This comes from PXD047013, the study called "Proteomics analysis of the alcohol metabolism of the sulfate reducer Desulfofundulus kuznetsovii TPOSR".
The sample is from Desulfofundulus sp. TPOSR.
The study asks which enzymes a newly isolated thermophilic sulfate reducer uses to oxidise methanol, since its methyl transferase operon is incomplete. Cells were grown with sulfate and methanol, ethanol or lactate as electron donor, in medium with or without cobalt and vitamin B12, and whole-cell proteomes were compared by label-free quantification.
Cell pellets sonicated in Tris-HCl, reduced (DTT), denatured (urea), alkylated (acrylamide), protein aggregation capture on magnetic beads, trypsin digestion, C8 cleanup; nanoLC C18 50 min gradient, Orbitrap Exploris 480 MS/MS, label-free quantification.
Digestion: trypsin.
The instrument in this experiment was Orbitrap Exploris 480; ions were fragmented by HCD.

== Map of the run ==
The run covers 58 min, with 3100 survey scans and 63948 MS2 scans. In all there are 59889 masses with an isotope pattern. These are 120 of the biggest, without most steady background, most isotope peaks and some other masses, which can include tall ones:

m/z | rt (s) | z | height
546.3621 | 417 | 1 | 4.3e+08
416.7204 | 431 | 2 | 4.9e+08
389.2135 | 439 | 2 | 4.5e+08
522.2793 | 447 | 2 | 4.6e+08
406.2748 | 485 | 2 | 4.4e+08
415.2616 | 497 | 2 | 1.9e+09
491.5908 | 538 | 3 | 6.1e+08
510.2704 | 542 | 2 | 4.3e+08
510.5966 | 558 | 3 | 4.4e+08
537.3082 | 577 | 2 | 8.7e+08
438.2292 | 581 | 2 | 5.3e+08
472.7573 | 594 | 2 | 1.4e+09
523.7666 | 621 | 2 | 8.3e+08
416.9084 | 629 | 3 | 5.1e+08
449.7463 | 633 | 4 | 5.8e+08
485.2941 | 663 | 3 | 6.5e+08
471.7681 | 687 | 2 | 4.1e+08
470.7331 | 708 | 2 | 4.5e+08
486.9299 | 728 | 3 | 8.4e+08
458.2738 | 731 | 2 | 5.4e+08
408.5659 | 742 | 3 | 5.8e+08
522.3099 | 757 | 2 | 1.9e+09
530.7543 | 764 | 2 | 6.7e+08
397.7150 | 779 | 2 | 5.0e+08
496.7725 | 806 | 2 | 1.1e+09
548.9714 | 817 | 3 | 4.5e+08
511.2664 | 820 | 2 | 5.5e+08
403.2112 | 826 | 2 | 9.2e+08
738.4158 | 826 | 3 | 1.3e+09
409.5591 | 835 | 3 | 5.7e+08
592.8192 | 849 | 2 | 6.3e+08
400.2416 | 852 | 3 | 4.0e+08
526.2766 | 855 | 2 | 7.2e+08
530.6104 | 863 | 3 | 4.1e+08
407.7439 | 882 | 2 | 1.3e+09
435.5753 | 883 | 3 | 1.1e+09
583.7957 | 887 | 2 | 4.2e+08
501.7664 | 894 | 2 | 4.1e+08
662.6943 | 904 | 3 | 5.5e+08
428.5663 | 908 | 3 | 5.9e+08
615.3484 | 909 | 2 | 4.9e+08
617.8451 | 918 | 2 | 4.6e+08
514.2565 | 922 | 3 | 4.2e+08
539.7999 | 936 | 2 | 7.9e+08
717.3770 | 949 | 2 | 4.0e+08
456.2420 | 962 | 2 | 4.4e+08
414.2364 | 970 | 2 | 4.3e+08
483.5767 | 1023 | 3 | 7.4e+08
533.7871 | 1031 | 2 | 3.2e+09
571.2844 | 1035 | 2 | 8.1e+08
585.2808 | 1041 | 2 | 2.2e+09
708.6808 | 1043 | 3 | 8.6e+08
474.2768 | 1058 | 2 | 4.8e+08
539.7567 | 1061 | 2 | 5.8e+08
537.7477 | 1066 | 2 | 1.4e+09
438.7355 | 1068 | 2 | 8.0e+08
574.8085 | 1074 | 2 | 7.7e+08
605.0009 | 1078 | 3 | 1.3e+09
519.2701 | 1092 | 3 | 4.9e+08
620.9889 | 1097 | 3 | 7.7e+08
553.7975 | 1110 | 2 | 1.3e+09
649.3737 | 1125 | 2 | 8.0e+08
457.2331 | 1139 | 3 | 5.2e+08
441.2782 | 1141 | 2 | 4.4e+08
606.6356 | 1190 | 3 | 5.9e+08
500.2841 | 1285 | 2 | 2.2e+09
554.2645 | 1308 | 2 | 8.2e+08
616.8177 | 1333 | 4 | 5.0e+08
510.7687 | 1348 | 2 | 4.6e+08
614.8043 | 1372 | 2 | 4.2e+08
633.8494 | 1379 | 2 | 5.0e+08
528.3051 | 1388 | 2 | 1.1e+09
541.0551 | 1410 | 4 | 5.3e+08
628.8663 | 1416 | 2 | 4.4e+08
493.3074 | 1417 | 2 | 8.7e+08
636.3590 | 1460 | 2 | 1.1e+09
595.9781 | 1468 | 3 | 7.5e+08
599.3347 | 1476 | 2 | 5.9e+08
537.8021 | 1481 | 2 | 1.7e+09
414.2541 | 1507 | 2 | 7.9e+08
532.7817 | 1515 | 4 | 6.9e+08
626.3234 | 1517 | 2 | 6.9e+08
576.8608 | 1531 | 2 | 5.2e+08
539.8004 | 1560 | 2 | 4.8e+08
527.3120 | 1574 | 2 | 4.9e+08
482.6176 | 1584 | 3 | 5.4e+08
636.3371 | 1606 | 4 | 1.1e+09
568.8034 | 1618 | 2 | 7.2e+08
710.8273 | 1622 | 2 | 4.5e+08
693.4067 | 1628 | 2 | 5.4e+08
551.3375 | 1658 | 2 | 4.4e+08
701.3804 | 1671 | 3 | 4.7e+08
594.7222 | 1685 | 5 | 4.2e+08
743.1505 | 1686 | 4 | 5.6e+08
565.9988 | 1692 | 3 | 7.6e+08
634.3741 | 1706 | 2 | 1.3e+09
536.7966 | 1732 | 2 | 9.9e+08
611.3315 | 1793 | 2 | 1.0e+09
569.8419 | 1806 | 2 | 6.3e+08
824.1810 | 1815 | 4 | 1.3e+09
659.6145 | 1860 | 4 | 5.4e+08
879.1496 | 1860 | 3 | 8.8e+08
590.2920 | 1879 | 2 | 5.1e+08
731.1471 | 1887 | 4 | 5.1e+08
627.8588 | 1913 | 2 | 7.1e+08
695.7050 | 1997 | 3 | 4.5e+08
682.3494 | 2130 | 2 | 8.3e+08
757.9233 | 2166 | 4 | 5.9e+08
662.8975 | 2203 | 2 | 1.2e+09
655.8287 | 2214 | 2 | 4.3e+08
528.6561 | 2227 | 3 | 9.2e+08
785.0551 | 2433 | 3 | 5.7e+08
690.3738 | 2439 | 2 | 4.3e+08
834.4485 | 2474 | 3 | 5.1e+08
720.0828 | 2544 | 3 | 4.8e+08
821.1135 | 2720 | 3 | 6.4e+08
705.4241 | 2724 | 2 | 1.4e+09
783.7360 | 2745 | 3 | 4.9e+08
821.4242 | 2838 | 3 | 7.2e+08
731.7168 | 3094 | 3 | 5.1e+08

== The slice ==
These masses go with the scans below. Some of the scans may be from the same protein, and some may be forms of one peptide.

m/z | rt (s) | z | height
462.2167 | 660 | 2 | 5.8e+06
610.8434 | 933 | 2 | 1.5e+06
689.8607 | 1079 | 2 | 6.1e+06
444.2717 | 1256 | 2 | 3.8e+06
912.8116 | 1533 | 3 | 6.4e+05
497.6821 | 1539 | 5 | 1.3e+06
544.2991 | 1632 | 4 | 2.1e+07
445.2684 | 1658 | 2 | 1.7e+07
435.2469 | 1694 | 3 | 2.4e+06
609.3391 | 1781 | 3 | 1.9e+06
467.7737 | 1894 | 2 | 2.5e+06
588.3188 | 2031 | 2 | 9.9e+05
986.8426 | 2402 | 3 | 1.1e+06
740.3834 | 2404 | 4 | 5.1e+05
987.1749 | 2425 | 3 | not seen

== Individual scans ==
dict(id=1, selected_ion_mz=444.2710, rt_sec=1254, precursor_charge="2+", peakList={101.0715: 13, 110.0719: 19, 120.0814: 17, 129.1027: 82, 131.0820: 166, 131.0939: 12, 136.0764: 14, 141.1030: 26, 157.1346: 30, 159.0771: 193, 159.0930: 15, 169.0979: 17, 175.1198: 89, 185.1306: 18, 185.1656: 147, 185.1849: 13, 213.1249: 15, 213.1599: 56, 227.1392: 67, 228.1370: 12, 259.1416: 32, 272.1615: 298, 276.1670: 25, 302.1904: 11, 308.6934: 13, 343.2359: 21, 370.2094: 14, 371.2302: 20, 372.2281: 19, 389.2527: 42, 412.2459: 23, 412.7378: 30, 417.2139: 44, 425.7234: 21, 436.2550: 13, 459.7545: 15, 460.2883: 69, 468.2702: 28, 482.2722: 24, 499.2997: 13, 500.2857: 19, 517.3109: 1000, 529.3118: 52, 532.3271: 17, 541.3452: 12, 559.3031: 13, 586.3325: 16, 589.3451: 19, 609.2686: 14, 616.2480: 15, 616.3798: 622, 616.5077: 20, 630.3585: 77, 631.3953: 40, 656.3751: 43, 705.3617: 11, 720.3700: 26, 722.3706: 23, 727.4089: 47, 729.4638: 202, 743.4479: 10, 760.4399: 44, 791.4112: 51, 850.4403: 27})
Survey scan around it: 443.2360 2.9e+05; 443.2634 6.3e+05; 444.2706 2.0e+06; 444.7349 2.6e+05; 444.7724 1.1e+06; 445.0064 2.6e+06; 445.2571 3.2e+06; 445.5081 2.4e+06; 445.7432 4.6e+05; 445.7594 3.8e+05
Matched peaks: 175.12 y1+, 276.17 y2+, 389.25 y3+, 460.29 y4+, 517.31 y5+, 616.38 y6+, 308.69 y6++, 729.46 y7+, 159.08 b2+, 272.16 b3+, 371.23 b4+, 259.14 y2-NH3+, 372.23 y3-NH3+, 499.30 y5-H2O+, 500.29 y5-NH3+, 131.08 a2+, 343.24 a4+, 157.13 int AL-CO, 185.13 int AL, 185.17 int LV-CO, 213.16 int LV, 228.14 int VGA
Assignment: SALVGALTR
Match probability: 99%
From: TGS domain-containing protein (SAMN02745219_00131, A0A1M6AFM7, Desulfofundulus thermosubterraneus)

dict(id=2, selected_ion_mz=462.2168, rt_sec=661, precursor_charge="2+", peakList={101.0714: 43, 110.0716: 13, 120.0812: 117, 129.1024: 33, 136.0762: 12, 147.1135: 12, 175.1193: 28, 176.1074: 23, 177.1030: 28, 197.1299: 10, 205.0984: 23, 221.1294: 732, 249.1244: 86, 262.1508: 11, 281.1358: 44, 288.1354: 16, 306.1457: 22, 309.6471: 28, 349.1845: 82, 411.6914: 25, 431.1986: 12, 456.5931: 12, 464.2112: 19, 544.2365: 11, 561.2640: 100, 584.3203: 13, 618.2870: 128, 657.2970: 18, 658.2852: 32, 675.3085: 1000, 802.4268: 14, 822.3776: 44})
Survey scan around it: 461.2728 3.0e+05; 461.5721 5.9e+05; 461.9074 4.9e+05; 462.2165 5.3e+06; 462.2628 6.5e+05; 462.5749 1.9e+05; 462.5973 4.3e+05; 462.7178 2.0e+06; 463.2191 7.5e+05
Matched peaks: 175.12 y1+, 262.15 y2+, 349.18 y3+, 464.21 y4+, 561.26 y5+, 281.14 y5++, 618.29 y6+, 309.65 y6++, 675.31 y7+, 822.38 y8+, 411.69 y8++, 249.12 b2+, 306.15 b3+, 544.24 y5-NH3+, 657.30 y7-H2O+, 658.29 y7-NH3+, 288.14 b3-H2O+, 221.13 a2+, 177.10 int FG-CO, 205.10 int FG, 120.08 immonium F
Assignment: TFGGPDSSR
Match probability: 99%
From: Transcription antitermination protein NusB (nusB, A0A1M6I593, Desulfofundulus thermosubterraneus)

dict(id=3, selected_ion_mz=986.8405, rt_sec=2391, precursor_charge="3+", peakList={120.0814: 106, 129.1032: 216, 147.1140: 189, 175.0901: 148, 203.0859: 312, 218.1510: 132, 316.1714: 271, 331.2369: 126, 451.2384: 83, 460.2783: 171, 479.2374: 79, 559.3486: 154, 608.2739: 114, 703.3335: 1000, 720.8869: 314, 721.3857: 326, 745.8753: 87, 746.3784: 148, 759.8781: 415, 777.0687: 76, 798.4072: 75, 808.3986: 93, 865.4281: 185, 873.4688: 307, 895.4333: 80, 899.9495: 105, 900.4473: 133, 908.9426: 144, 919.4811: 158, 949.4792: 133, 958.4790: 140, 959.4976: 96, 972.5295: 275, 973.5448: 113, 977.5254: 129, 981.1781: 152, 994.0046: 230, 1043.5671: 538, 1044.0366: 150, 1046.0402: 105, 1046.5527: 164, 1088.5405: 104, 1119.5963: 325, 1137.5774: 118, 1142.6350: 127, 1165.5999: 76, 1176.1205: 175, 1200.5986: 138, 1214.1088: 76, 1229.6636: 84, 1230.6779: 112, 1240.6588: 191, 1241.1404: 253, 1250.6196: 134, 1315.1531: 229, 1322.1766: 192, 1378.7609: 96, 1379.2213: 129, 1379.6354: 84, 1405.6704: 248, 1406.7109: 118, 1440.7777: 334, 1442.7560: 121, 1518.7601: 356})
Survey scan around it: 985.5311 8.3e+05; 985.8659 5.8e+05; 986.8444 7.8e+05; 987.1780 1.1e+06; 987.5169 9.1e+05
Matched peaks: 147.11 y1+, 218.15 y2+, 331.24 y3+, 460.28 y4+, 559.35 y5+, 873.47 y8+, 972.53 y9+, 1043.57 y10+, 1142.64 y11+, 1229.66 y12+, 1440.78 y14+, 720.89 y14++, 977.53 y18++, 1046.04 y19++, 1119.60 y20++, 1176.12 y21++, 1240.66 y22++, 1322.18 y23++, 919.48 y24+++, 203.09 b2+, 316.17 b3+, 479.24 b4+, 608.27 b5+, 1405.67 b11+, 703.33 b11++, 1518.76 b12+, 759.88 b12++, 808.40 b13++, 865.43 b14++, 908.94 b15++, 958.48 b16++, 994.00 b17++, 1200.60 b21++, 1406.71 b25++, 129.10 y1-H2O+, 899.95 b15-H2O++, 900.45 b15-NH3++, 949.48 b16-H2O++, 1241.14 b22-H2O++, 175.09 a2+, 451.24 a4+, 981.18 precursor-NH3+++, 120.08 immonium F, 721.39 y14++ iso1
Assignment: MALYEIFHREDIPNSVAVNEAVELAK
Match probability: 99%
From: Transcription antitermination protein NusB (nusB, A0A1M6I593, Desulfofundulus thermosubterraneus)

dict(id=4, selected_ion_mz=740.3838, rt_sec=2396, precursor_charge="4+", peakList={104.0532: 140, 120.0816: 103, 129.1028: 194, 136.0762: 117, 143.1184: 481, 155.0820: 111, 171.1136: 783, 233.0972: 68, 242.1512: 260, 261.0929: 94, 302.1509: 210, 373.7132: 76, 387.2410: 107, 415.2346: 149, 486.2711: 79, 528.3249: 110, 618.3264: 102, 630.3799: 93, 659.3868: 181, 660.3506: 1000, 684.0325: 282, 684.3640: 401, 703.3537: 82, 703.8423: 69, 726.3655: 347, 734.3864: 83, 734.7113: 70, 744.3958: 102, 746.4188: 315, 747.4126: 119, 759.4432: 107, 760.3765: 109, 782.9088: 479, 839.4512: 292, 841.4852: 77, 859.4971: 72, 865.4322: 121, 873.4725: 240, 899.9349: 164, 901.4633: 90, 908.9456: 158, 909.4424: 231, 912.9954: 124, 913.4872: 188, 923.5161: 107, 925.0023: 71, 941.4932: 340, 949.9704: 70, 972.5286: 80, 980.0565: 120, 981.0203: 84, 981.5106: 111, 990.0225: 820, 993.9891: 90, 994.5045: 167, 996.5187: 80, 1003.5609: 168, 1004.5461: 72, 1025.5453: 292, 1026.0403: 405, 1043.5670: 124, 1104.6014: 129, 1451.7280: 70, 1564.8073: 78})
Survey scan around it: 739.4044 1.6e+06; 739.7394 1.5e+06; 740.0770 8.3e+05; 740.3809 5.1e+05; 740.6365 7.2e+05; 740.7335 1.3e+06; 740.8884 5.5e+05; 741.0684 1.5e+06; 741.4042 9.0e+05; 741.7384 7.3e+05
The same neutral mass as scan 3, in a different charge state and at about the same time. The peaks in common include scan 3's b14++, b15++, b17++, y8+, y9+ and y10+.
Matched peaks: 630.38 y6+, 873.47 y8+, 972.53 y9+, 1043.57 y10+, 865.43 b14++, 908.95 b15++, 993.99 b17++, 129.10 y1-H2O+, 1025.55 y10-H2O+, 703.35 b6-H2O+, 899.93 b15-H2O++, 949.97 b16-NH3++, 104.05 immonium M, 120.08 immonium F, 136.08 immonium Y, 909.44 b15++ iso1
Assignment: MALYEIFHREDIPNSVAVNEAVELAK
Match probability: 60%
From: Transcription antitermination protein NusB (nusB, A0A1M6I593, Desulfofundulus thermosubterraneus), if the peptide is right

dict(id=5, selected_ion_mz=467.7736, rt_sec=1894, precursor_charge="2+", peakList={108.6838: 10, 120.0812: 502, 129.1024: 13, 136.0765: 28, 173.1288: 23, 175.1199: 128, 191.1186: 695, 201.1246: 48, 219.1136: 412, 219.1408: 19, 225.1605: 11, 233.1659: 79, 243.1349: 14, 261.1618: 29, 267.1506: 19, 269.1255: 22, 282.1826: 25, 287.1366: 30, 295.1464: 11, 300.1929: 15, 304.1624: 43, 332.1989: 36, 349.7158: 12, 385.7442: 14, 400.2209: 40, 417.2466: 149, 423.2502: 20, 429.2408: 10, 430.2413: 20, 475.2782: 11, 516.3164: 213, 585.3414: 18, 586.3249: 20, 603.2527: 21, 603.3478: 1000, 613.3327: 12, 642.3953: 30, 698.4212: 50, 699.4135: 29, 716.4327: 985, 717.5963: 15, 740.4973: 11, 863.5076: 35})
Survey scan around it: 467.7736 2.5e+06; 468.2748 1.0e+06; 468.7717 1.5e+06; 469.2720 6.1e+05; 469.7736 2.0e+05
Matched peaks: 175.12 y1+, 304.16 y2+, 417.25 y3+, 516.32 y4+, 603.35 y5+, 716.43 y6+, 863.51 y7+, 219.11 b2+, 332.20 b3+, 287.14 y2-NH3+, 400.22 y3-NH3+, 585.34 y5-H2O+, 586.32 y5-NH3+, 698.42 y6-H2O+, 349.72 y6-H2O++, 423.25 y7-H2O++, 191.12 a2+, 173.13 int LS-CO, 201.12 int LS, 233.17 int FL-CO, 243.13 int LE, 261.16 int FL, 282.18 int LSV-H2O, 300.19 int LSV, 120.08 immonium F
Assignment: AFLSVLER
Match probability: 99%
From: 4-hydroxy-3-polyprenylbenzoate decarboxylase (SAMN02745219_02523, A0A1M6J693, Desulfofundulus thermosubterraneus)

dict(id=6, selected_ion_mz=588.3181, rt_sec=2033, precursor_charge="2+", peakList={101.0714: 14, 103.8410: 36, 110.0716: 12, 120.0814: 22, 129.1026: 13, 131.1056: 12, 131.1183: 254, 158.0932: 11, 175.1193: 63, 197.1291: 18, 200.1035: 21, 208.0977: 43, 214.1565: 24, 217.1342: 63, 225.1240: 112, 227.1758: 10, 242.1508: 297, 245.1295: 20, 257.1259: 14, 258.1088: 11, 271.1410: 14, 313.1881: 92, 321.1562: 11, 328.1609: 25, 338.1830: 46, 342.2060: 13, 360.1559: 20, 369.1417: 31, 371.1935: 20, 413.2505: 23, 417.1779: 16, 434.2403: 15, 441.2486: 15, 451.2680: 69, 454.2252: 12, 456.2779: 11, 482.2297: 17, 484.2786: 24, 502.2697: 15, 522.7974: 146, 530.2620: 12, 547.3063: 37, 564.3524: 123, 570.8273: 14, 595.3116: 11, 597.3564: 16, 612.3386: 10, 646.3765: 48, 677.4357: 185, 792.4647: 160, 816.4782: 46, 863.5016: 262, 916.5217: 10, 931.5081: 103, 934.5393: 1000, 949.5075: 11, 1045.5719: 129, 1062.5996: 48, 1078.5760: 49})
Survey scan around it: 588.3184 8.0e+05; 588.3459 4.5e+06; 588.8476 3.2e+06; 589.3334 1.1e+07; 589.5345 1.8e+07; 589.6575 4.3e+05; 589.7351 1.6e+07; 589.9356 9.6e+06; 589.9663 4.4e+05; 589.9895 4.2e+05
Matched peaks: 175.12 y1+, 547.31 y5+, 646.38 y6+, 816.48 y8+, 931.51 y9+, 1078.58 y10+, 245.13 b2+, 360.16 b3+, 417.18 b4+, 530.26 b5+, 158.09 y1-NH3+, 217.13 a2+, 502.27 a5+, 120.08 immonium F
Assignment: PFDGLVMAAVR
Match probability: 90%
From: Rqc2 homolog RqcH (rqcH, A0A1M6BR34, Desulfofundulus thermosubterraneus)

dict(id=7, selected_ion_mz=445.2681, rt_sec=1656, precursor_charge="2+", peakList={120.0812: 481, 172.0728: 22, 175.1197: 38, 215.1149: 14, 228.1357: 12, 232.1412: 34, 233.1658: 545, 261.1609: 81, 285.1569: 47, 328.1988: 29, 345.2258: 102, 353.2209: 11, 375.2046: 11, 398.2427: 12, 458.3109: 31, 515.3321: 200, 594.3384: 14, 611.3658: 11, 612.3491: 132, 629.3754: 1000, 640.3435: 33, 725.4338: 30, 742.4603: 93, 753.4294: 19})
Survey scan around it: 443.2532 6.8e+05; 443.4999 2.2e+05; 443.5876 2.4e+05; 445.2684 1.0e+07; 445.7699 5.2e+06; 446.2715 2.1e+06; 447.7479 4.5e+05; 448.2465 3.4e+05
Matched peaks: 175.12 y1+, 232.14 y2+, 345.23 y3+, 458.31 y4+, 515.33 y5+, 629.38 y6+, 742.46 y7+, 261.16 b2+, 375.20 b3+, 215.11 y2-NH3+, 328.20 y3-NH3+, 612.35 y6-NH3+, 725.43 y7-NH3+, 233.17 a2+, 172.07 int NG, 228.14 int IN, 285.16 int ING, 398.24 int INGI, 120.08 immonium F
Assignment: FINGILGR
Match probability: 99%
From: Transcription antitermination protein NusB (nusB, A0A1M6I593, Desulfofundulus thermosubterraneus)

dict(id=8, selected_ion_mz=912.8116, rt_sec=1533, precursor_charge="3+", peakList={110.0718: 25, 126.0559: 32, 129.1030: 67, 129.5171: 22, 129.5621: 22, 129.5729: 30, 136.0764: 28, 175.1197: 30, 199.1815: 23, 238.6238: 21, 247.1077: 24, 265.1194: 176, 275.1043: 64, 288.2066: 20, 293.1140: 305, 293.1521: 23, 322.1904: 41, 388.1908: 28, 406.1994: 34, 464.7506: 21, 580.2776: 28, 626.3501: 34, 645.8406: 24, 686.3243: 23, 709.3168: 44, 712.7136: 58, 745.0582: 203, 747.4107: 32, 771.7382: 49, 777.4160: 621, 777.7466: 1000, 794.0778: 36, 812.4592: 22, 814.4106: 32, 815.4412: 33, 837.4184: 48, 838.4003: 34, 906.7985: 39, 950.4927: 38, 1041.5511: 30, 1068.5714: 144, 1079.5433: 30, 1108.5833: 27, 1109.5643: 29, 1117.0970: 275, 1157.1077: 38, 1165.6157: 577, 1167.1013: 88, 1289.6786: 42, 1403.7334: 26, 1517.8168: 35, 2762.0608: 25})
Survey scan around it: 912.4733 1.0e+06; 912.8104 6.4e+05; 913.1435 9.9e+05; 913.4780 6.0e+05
Matched peaks: 175.12 y1+, 322.19 y2+, 580.28 y4+, 709.32 y5+, 837.42 y6+, 950.49 y7+, 1079.54 y8+, 1289.68 y10+, 1403.73 y11+, 1068.57 y17++, 1117.10 y18++, 1165.62 y19++, 777.42 y19+++, 293.11 b2+, 406.20 b3+, 1108.58 y18-NH3++, 1157.11 y19-NH3++, 275.10 b2-H2O+, 388.19 b3-H2O+, 265.12 a2+, 906.80 precursor-NH3+++, 110.07 immonium H, 136.08 immonium Y, 777.75 y19+++ iso1
Assignment: EYIPPPEQHKLNPLELKEEEFR with an M+1 precursor
Match probability: 99%
From: Rqc2 homolog RqcH (rqcH, A0A1M6BR34, Desulfofundulus thermosubterraneus)

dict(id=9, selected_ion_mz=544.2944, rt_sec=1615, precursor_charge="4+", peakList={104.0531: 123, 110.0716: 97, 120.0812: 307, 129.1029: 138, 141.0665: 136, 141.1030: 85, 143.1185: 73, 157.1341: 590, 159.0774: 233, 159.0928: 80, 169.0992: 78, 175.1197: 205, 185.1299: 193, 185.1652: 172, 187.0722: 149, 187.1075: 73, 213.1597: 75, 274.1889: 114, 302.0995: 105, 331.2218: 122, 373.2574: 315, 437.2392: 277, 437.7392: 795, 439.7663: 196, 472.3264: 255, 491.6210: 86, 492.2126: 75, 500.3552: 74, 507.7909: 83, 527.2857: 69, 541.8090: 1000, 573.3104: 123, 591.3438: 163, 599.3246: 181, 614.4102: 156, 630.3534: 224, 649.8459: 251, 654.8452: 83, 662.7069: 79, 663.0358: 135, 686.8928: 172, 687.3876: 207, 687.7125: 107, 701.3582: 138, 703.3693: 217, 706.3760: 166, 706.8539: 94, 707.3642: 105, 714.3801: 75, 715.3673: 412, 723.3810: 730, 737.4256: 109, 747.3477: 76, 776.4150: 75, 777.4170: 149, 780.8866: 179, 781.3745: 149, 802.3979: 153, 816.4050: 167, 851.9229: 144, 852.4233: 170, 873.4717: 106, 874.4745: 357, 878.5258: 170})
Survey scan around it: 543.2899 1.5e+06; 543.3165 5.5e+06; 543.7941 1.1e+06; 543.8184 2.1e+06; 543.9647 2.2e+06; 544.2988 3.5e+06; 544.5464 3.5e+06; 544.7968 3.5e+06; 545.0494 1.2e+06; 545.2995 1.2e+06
Matched peaks: 175.12 y1+, 507.79 y9++, 573.31 y10++, 654.85 y11++, 703.37 y12++, 104.05 immonium M
Assignment: EAQAQKIPYMLVVGDREAR
Match probability: 80%
From: Threonine--tRNA ligase (thrS, A0A1M6F7E6, Desulfofundulus thermosubterraneus), if the peptide is right

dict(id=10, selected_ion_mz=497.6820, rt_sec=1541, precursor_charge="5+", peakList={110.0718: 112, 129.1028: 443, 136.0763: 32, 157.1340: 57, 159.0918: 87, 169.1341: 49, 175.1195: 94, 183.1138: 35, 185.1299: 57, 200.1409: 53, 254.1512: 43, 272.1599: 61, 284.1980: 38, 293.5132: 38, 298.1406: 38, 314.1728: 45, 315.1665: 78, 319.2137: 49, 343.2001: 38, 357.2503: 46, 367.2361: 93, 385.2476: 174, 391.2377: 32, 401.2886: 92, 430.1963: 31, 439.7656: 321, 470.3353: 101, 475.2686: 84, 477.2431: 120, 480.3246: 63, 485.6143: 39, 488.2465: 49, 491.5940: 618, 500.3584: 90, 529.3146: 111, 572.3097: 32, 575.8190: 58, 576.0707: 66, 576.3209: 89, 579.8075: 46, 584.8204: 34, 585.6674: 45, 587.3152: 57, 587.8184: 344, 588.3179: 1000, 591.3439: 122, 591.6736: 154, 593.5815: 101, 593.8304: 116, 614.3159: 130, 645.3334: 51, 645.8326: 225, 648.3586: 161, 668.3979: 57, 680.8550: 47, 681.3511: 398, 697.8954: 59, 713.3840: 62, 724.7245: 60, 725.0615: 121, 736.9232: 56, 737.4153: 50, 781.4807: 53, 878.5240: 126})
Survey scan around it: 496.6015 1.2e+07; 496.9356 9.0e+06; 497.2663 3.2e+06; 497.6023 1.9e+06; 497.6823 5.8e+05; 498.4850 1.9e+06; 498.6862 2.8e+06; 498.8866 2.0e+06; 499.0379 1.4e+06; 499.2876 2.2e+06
Matched peaks: 175.12 y1+, 401.29 y3+, 500.36 y4+, 319.21 y5++, 781.48 y7+, 391.24 y7++, 878.52 y8+, 439.77 y8++, 293.51 y8+++, 668.40 y12++, 736.92 y13++, 529.31 y14+++, 591.34 y15+++, 724.72 y19+++, 185.13 b2+, 614.32 b6+, 713.38 b7+, 157.13 a2+, 315.17 int KGE, 430.20 int KGED, 110.07 immonium H, 159.09 immonium W, 591.67 y15+++ iso1, 725.06 y19+++ iso1
Assignment: LAKGEDVWLHTKDIPGSHVLIR
Match probability: 99%
From: Rqc2 homolog RqcH (rqcH, A0A1M6BR34, Desulfofundulus thermosubterraneus)

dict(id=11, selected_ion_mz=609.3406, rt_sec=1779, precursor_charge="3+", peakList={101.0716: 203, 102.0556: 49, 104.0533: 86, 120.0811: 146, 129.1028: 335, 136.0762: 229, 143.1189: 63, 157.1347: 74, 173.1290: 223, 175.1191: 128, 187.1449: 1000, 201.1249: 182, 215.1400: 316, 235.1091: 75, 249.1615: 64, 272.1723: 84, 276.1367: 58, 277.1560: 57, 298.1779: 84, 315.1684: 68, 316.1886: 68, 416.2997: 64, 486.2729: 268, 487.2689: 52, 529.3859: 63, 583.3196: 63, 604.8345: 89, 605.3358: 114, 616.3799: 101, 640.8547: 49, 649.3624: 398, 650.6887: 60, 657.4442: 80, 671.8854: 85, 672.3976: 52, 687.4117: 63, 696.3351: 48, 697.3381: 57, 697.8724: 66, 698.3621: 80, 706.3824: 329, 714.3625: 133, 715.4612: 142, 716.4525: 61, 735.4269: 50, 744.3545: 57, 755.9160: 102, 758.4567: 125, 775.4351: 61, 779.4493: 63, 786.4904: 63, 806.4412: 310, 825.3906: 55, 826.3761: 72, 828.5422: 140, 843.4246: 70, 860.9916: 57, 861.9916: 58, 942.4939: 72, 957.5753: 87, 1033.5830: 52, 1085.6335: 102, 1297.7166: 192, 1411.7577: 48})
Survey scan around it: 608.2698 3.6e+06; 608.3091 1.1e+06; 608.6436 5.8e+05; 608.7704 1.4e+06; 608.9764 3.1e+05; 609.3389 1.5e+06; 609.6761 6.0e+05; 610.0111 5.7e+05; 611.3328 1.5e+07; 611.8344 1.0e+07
Matched peaks: 616.38 y5+, 957.58 y8+, 1085.63 y9+, 1297.72 y11+, 649.36 y11++, 1411.76 y12+, 706.38 y12++, 755.92 y13++, 806.44 y14++, 215.14 b2+, 316.19 b3+, 201.12 y2-NH3+, 640.85 y11-NH3++, 697.87 y12-NH3++, 298.18 b3-H2O+, 187.14 a2+, 315.17 int TVN, 101.07 immonium Q, 102.06 immonium E
Assignment: TLTVNPDQELVERLKA
Match probability: 99%
From: Rqc2 homolog RqcH (rqcH, A0A1M6BR34, Desulfofundulus thermosubterraneus)

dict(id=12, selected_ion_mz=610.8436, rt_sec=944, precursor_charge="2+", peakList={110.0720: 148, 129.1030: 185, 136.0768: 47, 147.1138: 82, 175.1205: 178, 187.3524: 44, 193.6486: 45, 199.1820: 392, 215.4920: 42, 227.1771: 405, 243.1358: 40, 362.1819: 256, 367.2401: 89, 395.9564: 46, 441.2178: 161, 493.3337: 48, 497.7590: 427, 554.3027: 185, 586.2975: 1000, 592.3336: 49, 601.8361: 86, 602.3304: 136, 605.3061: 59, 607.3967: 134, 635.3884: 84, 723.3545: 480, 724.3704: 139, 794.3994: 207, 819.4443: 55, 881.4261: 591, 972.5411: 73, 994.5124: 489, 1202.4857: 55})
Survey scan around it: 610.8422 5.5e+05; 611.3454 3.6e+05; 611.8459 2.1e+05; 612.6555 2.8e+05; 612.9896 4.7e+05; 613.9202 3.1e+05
Matched peaks: 175.12 y1+, 586.30 y5+, 723.35 y6+, 362.18 y6++, 794.40 y7+, 881.43 y8+, 441.22 y8++, 994.51 y9+, 497.76 y9++, 554.30 y10++, 227.18 b2+, 635.39 b6+, 199.18 a2+, 607.40 a6+, 601.84 precursor-H2O++, 602.33 precursor-NH3++, 110.07 immonium H
Assignment: LLLSAHPENAR
Match probability: 99%
From: Rqc2 homolog RqcH (rqcH, A0A1M6BR34, Desulfofundulus thermosubterraneus)

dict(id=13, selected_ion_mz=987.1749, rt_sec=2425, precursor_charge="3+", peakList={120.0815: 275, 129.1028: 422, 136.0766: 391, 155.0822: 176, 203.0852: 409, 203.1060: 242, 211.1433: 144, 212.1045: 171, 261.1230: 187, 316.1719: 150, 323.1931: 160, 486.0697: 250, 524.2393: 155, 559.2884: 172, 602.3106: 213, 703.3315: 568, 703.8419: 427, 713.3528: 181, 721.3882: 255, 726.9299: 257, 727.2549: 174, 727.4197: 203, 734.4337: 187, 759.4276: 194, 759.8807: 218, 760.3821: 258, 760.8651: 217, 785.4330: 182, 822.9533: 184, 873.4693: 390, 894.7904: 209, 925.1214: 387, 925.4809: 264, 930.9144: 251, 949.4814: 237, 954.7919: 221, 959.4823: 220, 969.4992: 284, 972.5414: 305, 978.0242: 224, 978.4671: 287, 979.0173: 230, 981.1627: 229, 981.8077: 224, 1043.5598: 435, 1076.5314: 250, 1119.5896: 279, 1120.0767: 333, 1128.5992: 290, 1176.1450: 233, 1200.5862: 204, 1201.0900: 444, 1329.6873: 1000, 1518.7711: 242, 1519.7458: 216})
Relative to scan 3, the neutral mass is about 1.00 Da heavier. The peaks in common include scan 3's b2+, b3+, b11++, b12+, b12++, y8+, y9+ and y10+. Moved by the same mass, divided by the ion's charge: that scan's b21++ to 1201.09, y14++ to 721.39, y18++ to 978.02, y20++ to 1120.08.
Matched peaks: 759.43 y7+, 873.47 y8+, 972.54 y9+, 1043.56 y10+, 721.39 y14++, 978.02 y18++, 1120.08 y20++, 203.09 b2+, 316.17 b3+, 703.33 b11++, 1518.77 b12+, 759.88 b12++, 1201.09 b21++, 129.10 y1-H2O+, 969.50 y18-NH3++, 981.16 precursor-H2O+++, 120.08 immonium F, 136.08 immonium Y, 760.38 b12++ iso1
Assignment: MALYEIFHREDIPN(+0.98)SVAVNEAVELAK
Match probability: 65%
Close rivals: MALYEIFHREDIPNSVAVNEAVELAK with an M+1 precursor - 20%
Deamidation and a 13C precursor both add about 1 Da.
From: Transcription antitermination protein NusB (nusB, A0A1M6I593, Desulfofundulus thermosubterraneus)

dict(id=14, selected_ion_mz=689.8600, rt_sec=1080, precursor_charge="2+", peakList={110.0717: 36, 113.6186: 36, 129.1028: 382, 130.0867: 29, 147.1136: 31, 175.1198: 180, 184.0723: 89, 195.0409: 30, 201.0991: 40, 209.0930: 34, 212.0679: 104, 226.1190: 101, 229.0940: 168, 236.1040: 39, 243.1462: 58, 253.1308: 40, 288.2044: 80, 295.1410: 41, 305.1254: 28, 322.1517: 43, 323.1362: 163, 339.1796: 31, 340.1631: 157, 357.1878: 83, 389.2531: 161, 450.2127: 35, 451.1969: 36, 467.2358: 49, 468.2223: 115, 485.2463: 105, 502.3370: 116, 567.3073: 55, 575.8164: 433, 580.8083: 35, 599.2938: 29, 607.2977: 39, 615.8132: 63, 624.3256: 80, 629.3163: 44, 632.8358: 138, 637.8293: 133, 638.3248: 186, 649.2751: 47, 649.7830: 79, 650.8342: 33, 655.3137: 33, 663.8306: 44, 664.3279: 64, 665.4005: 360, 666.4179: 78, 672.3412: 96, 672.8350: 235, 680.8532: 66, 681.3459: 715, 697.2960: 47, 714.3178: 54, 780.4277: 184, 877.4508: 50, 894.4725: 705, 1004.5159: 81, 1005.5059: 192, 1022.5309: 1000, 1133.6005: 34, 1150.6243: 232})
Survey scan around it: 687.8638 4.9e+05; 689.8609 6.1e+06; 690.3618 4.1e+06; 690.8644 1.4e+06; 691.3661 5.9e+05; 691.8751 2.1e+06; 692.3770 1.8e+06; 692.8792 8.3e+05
Matched peaks: 175.12 y1+, 288.20 y2+, 389.25 y3+, 502.34 y4+, 665.40 y5+, 780.43 y6+, 894.47 y7+, 1022.53 y8+, 1150.62 y9+, 575.82 y9++, 632.84 y10++, 229.09 b2+, 357.19 b3+, 485.25 b4+, 599.29 b5+, 714.32 b6+, 877.45 y7-NH3+, 1004.52 y8-H2O+, 1005.51 y8-NH3+, 1133.60 y9-NH3+, 567.31 y9-NH3++, 624.33 y10-NH3++, 212.07 b2-NH3+, 339.18 b3-H2O+, 340.16 b3-NH3+, 467.24 b4-H2O+, 468.22 b4-NH3+, 697.30 b6-NH3+, 201.10 a2+, 680.85 precursor-H2O++, 681.35 precursor-NH3++, 243.15 int NK
Assignment: NNKQNDYLTLR
Match probability: 99%
From: Rqc2 homolog RqcH (rqcH, A0A1M6BR34, Desulfofundulus thermosubterraneus)

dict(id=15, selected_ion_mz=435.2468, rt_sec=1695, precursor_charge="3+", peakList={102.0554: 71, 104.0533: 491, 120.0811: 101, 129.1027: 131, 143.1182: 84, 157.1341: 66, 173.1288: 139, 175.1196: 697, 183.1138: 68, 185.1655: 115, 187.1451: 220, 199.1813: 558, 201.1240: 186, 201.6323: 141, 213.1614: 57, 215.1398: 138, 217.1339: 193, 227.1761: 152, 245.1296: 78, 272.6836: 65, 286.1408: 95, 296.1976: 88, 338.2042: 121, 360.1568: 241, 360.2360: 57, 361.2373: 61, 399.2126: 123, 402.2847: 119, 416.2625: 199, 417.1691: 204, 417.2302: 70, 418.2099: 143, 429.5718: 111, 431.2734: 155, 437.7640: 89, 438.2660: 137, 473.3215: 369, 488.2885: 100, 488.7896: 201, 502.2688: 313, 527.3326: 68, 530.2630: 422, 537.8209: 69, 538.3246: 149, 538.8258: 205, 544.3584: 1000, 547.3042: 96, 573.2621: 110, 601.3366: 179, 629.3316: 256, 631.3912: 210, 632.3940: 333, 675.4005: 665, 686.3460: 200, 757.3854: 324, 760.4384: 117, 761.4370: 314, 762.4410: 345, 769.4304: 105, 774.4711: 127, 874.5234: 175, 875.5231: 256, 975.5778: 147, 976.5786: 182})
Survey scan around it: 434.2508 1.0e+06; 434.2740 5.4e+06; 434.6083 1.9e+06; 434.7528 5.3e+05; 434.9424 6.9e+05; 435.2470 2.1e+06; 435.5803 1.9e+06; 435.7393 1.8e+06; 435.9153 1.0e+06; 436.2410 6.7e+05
Relative to scan 6, the neutral mass is about 128.10 Da heavier. Shared peaks include that scan's b2+, b3+ and b5+. Shifted by that mass: scan 6's y5+ to 675.40 (y6+ here), y6+ to 774.47 (y7+ here).
Matched peaks: 402.28 y3+, 473.32 y4+, 544.36 y5+, 272.68 y5++, 675.40 y6+, 338.20 y6++, 774.47 y7+, 245.13 b2+, 360.16 b3+, 530.26 b5+, 629.33 b6+, 129.10 y1-H2O+, 527.33 y5-NH3+, 217.13 a2+, 502.27 a5+, 601.34 a6+, 429.57 precursor-NH3+++, 286.14 int DGL, 104.05 immonium M, 120.08 immonium F
Assignment: PFDGLVMAAVRK
Match probability: 99%
From: Rqc2 homolog RqcH (rqcH, A0A1M6BR34, Desulfofundulus thermosubterraneus)

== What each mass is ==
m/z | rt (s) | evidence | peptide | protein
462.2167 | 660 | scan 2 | TFGGPDSSR | nusB
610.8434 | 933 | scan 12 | LLLSAHPENAR | rqcH
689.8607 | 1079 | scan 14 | NNKQNDYLTLR | rqcH
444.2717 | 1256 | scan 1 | SALVGALTR | TGS domain-containing protein (A0A1M6AFM7)
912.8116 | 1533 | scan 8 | EYIPPPEQHKLNPLELKEEEFR with an M+1 precursor | rqcH
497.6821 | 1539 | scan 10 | LAKGEDVWLHTKDIPGSHVLIR | rqcH
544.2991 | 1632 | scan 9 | EAQAQKIPYMLVVGDREAR (uncertain) | thrS, if the peptide is right
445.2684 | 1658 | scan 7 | FINGILGR | nusB
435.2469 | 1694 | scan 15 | PFDGLVMAAVRK | rqcH
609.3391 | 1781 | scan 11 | TLTVNPDQELVERLKA | rqcH
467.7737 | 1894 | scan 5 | AFLSVLER | 4-hydroxy-3-polyprenylbenzoate decarboxylase (A0A1M6J693)
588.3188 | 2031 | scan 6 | PFDGLVMAAVR | rqcH
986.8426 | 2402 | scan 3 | MALYEIFHREDIPNSVAVNEAVELAK | nusB
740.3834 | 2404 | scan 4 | MALYEIFHREDIPNSVAVNEAVELAK (uncertain) | nusB, if the peptide is right
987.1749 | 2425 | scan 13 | MALYEIFHREDIPN(+0.98)SVAVNEAVELAK (uncertain) | nusB

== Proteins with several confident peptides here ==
- Scans 2, 3, 7 and 13: 3 peptides of Transcription antitermination protein NusB (nusB, A0A1M6I593, Desulfofundulus thermosubterraneus). These scans cover residues 106-148 of its 164 residues. Scan 4 may belong here too.
- Scans 6, 8, 10, 11, 12, 14 and 15: 7 peptides of Rqc2 homolog RqcH (rqcH, A0A1M6BR34, Desulfofundulus thermosubterraneus). These scans cover residues 2-13, 48-58, 161-182, 480-512 and 570-585 of its 585 residues.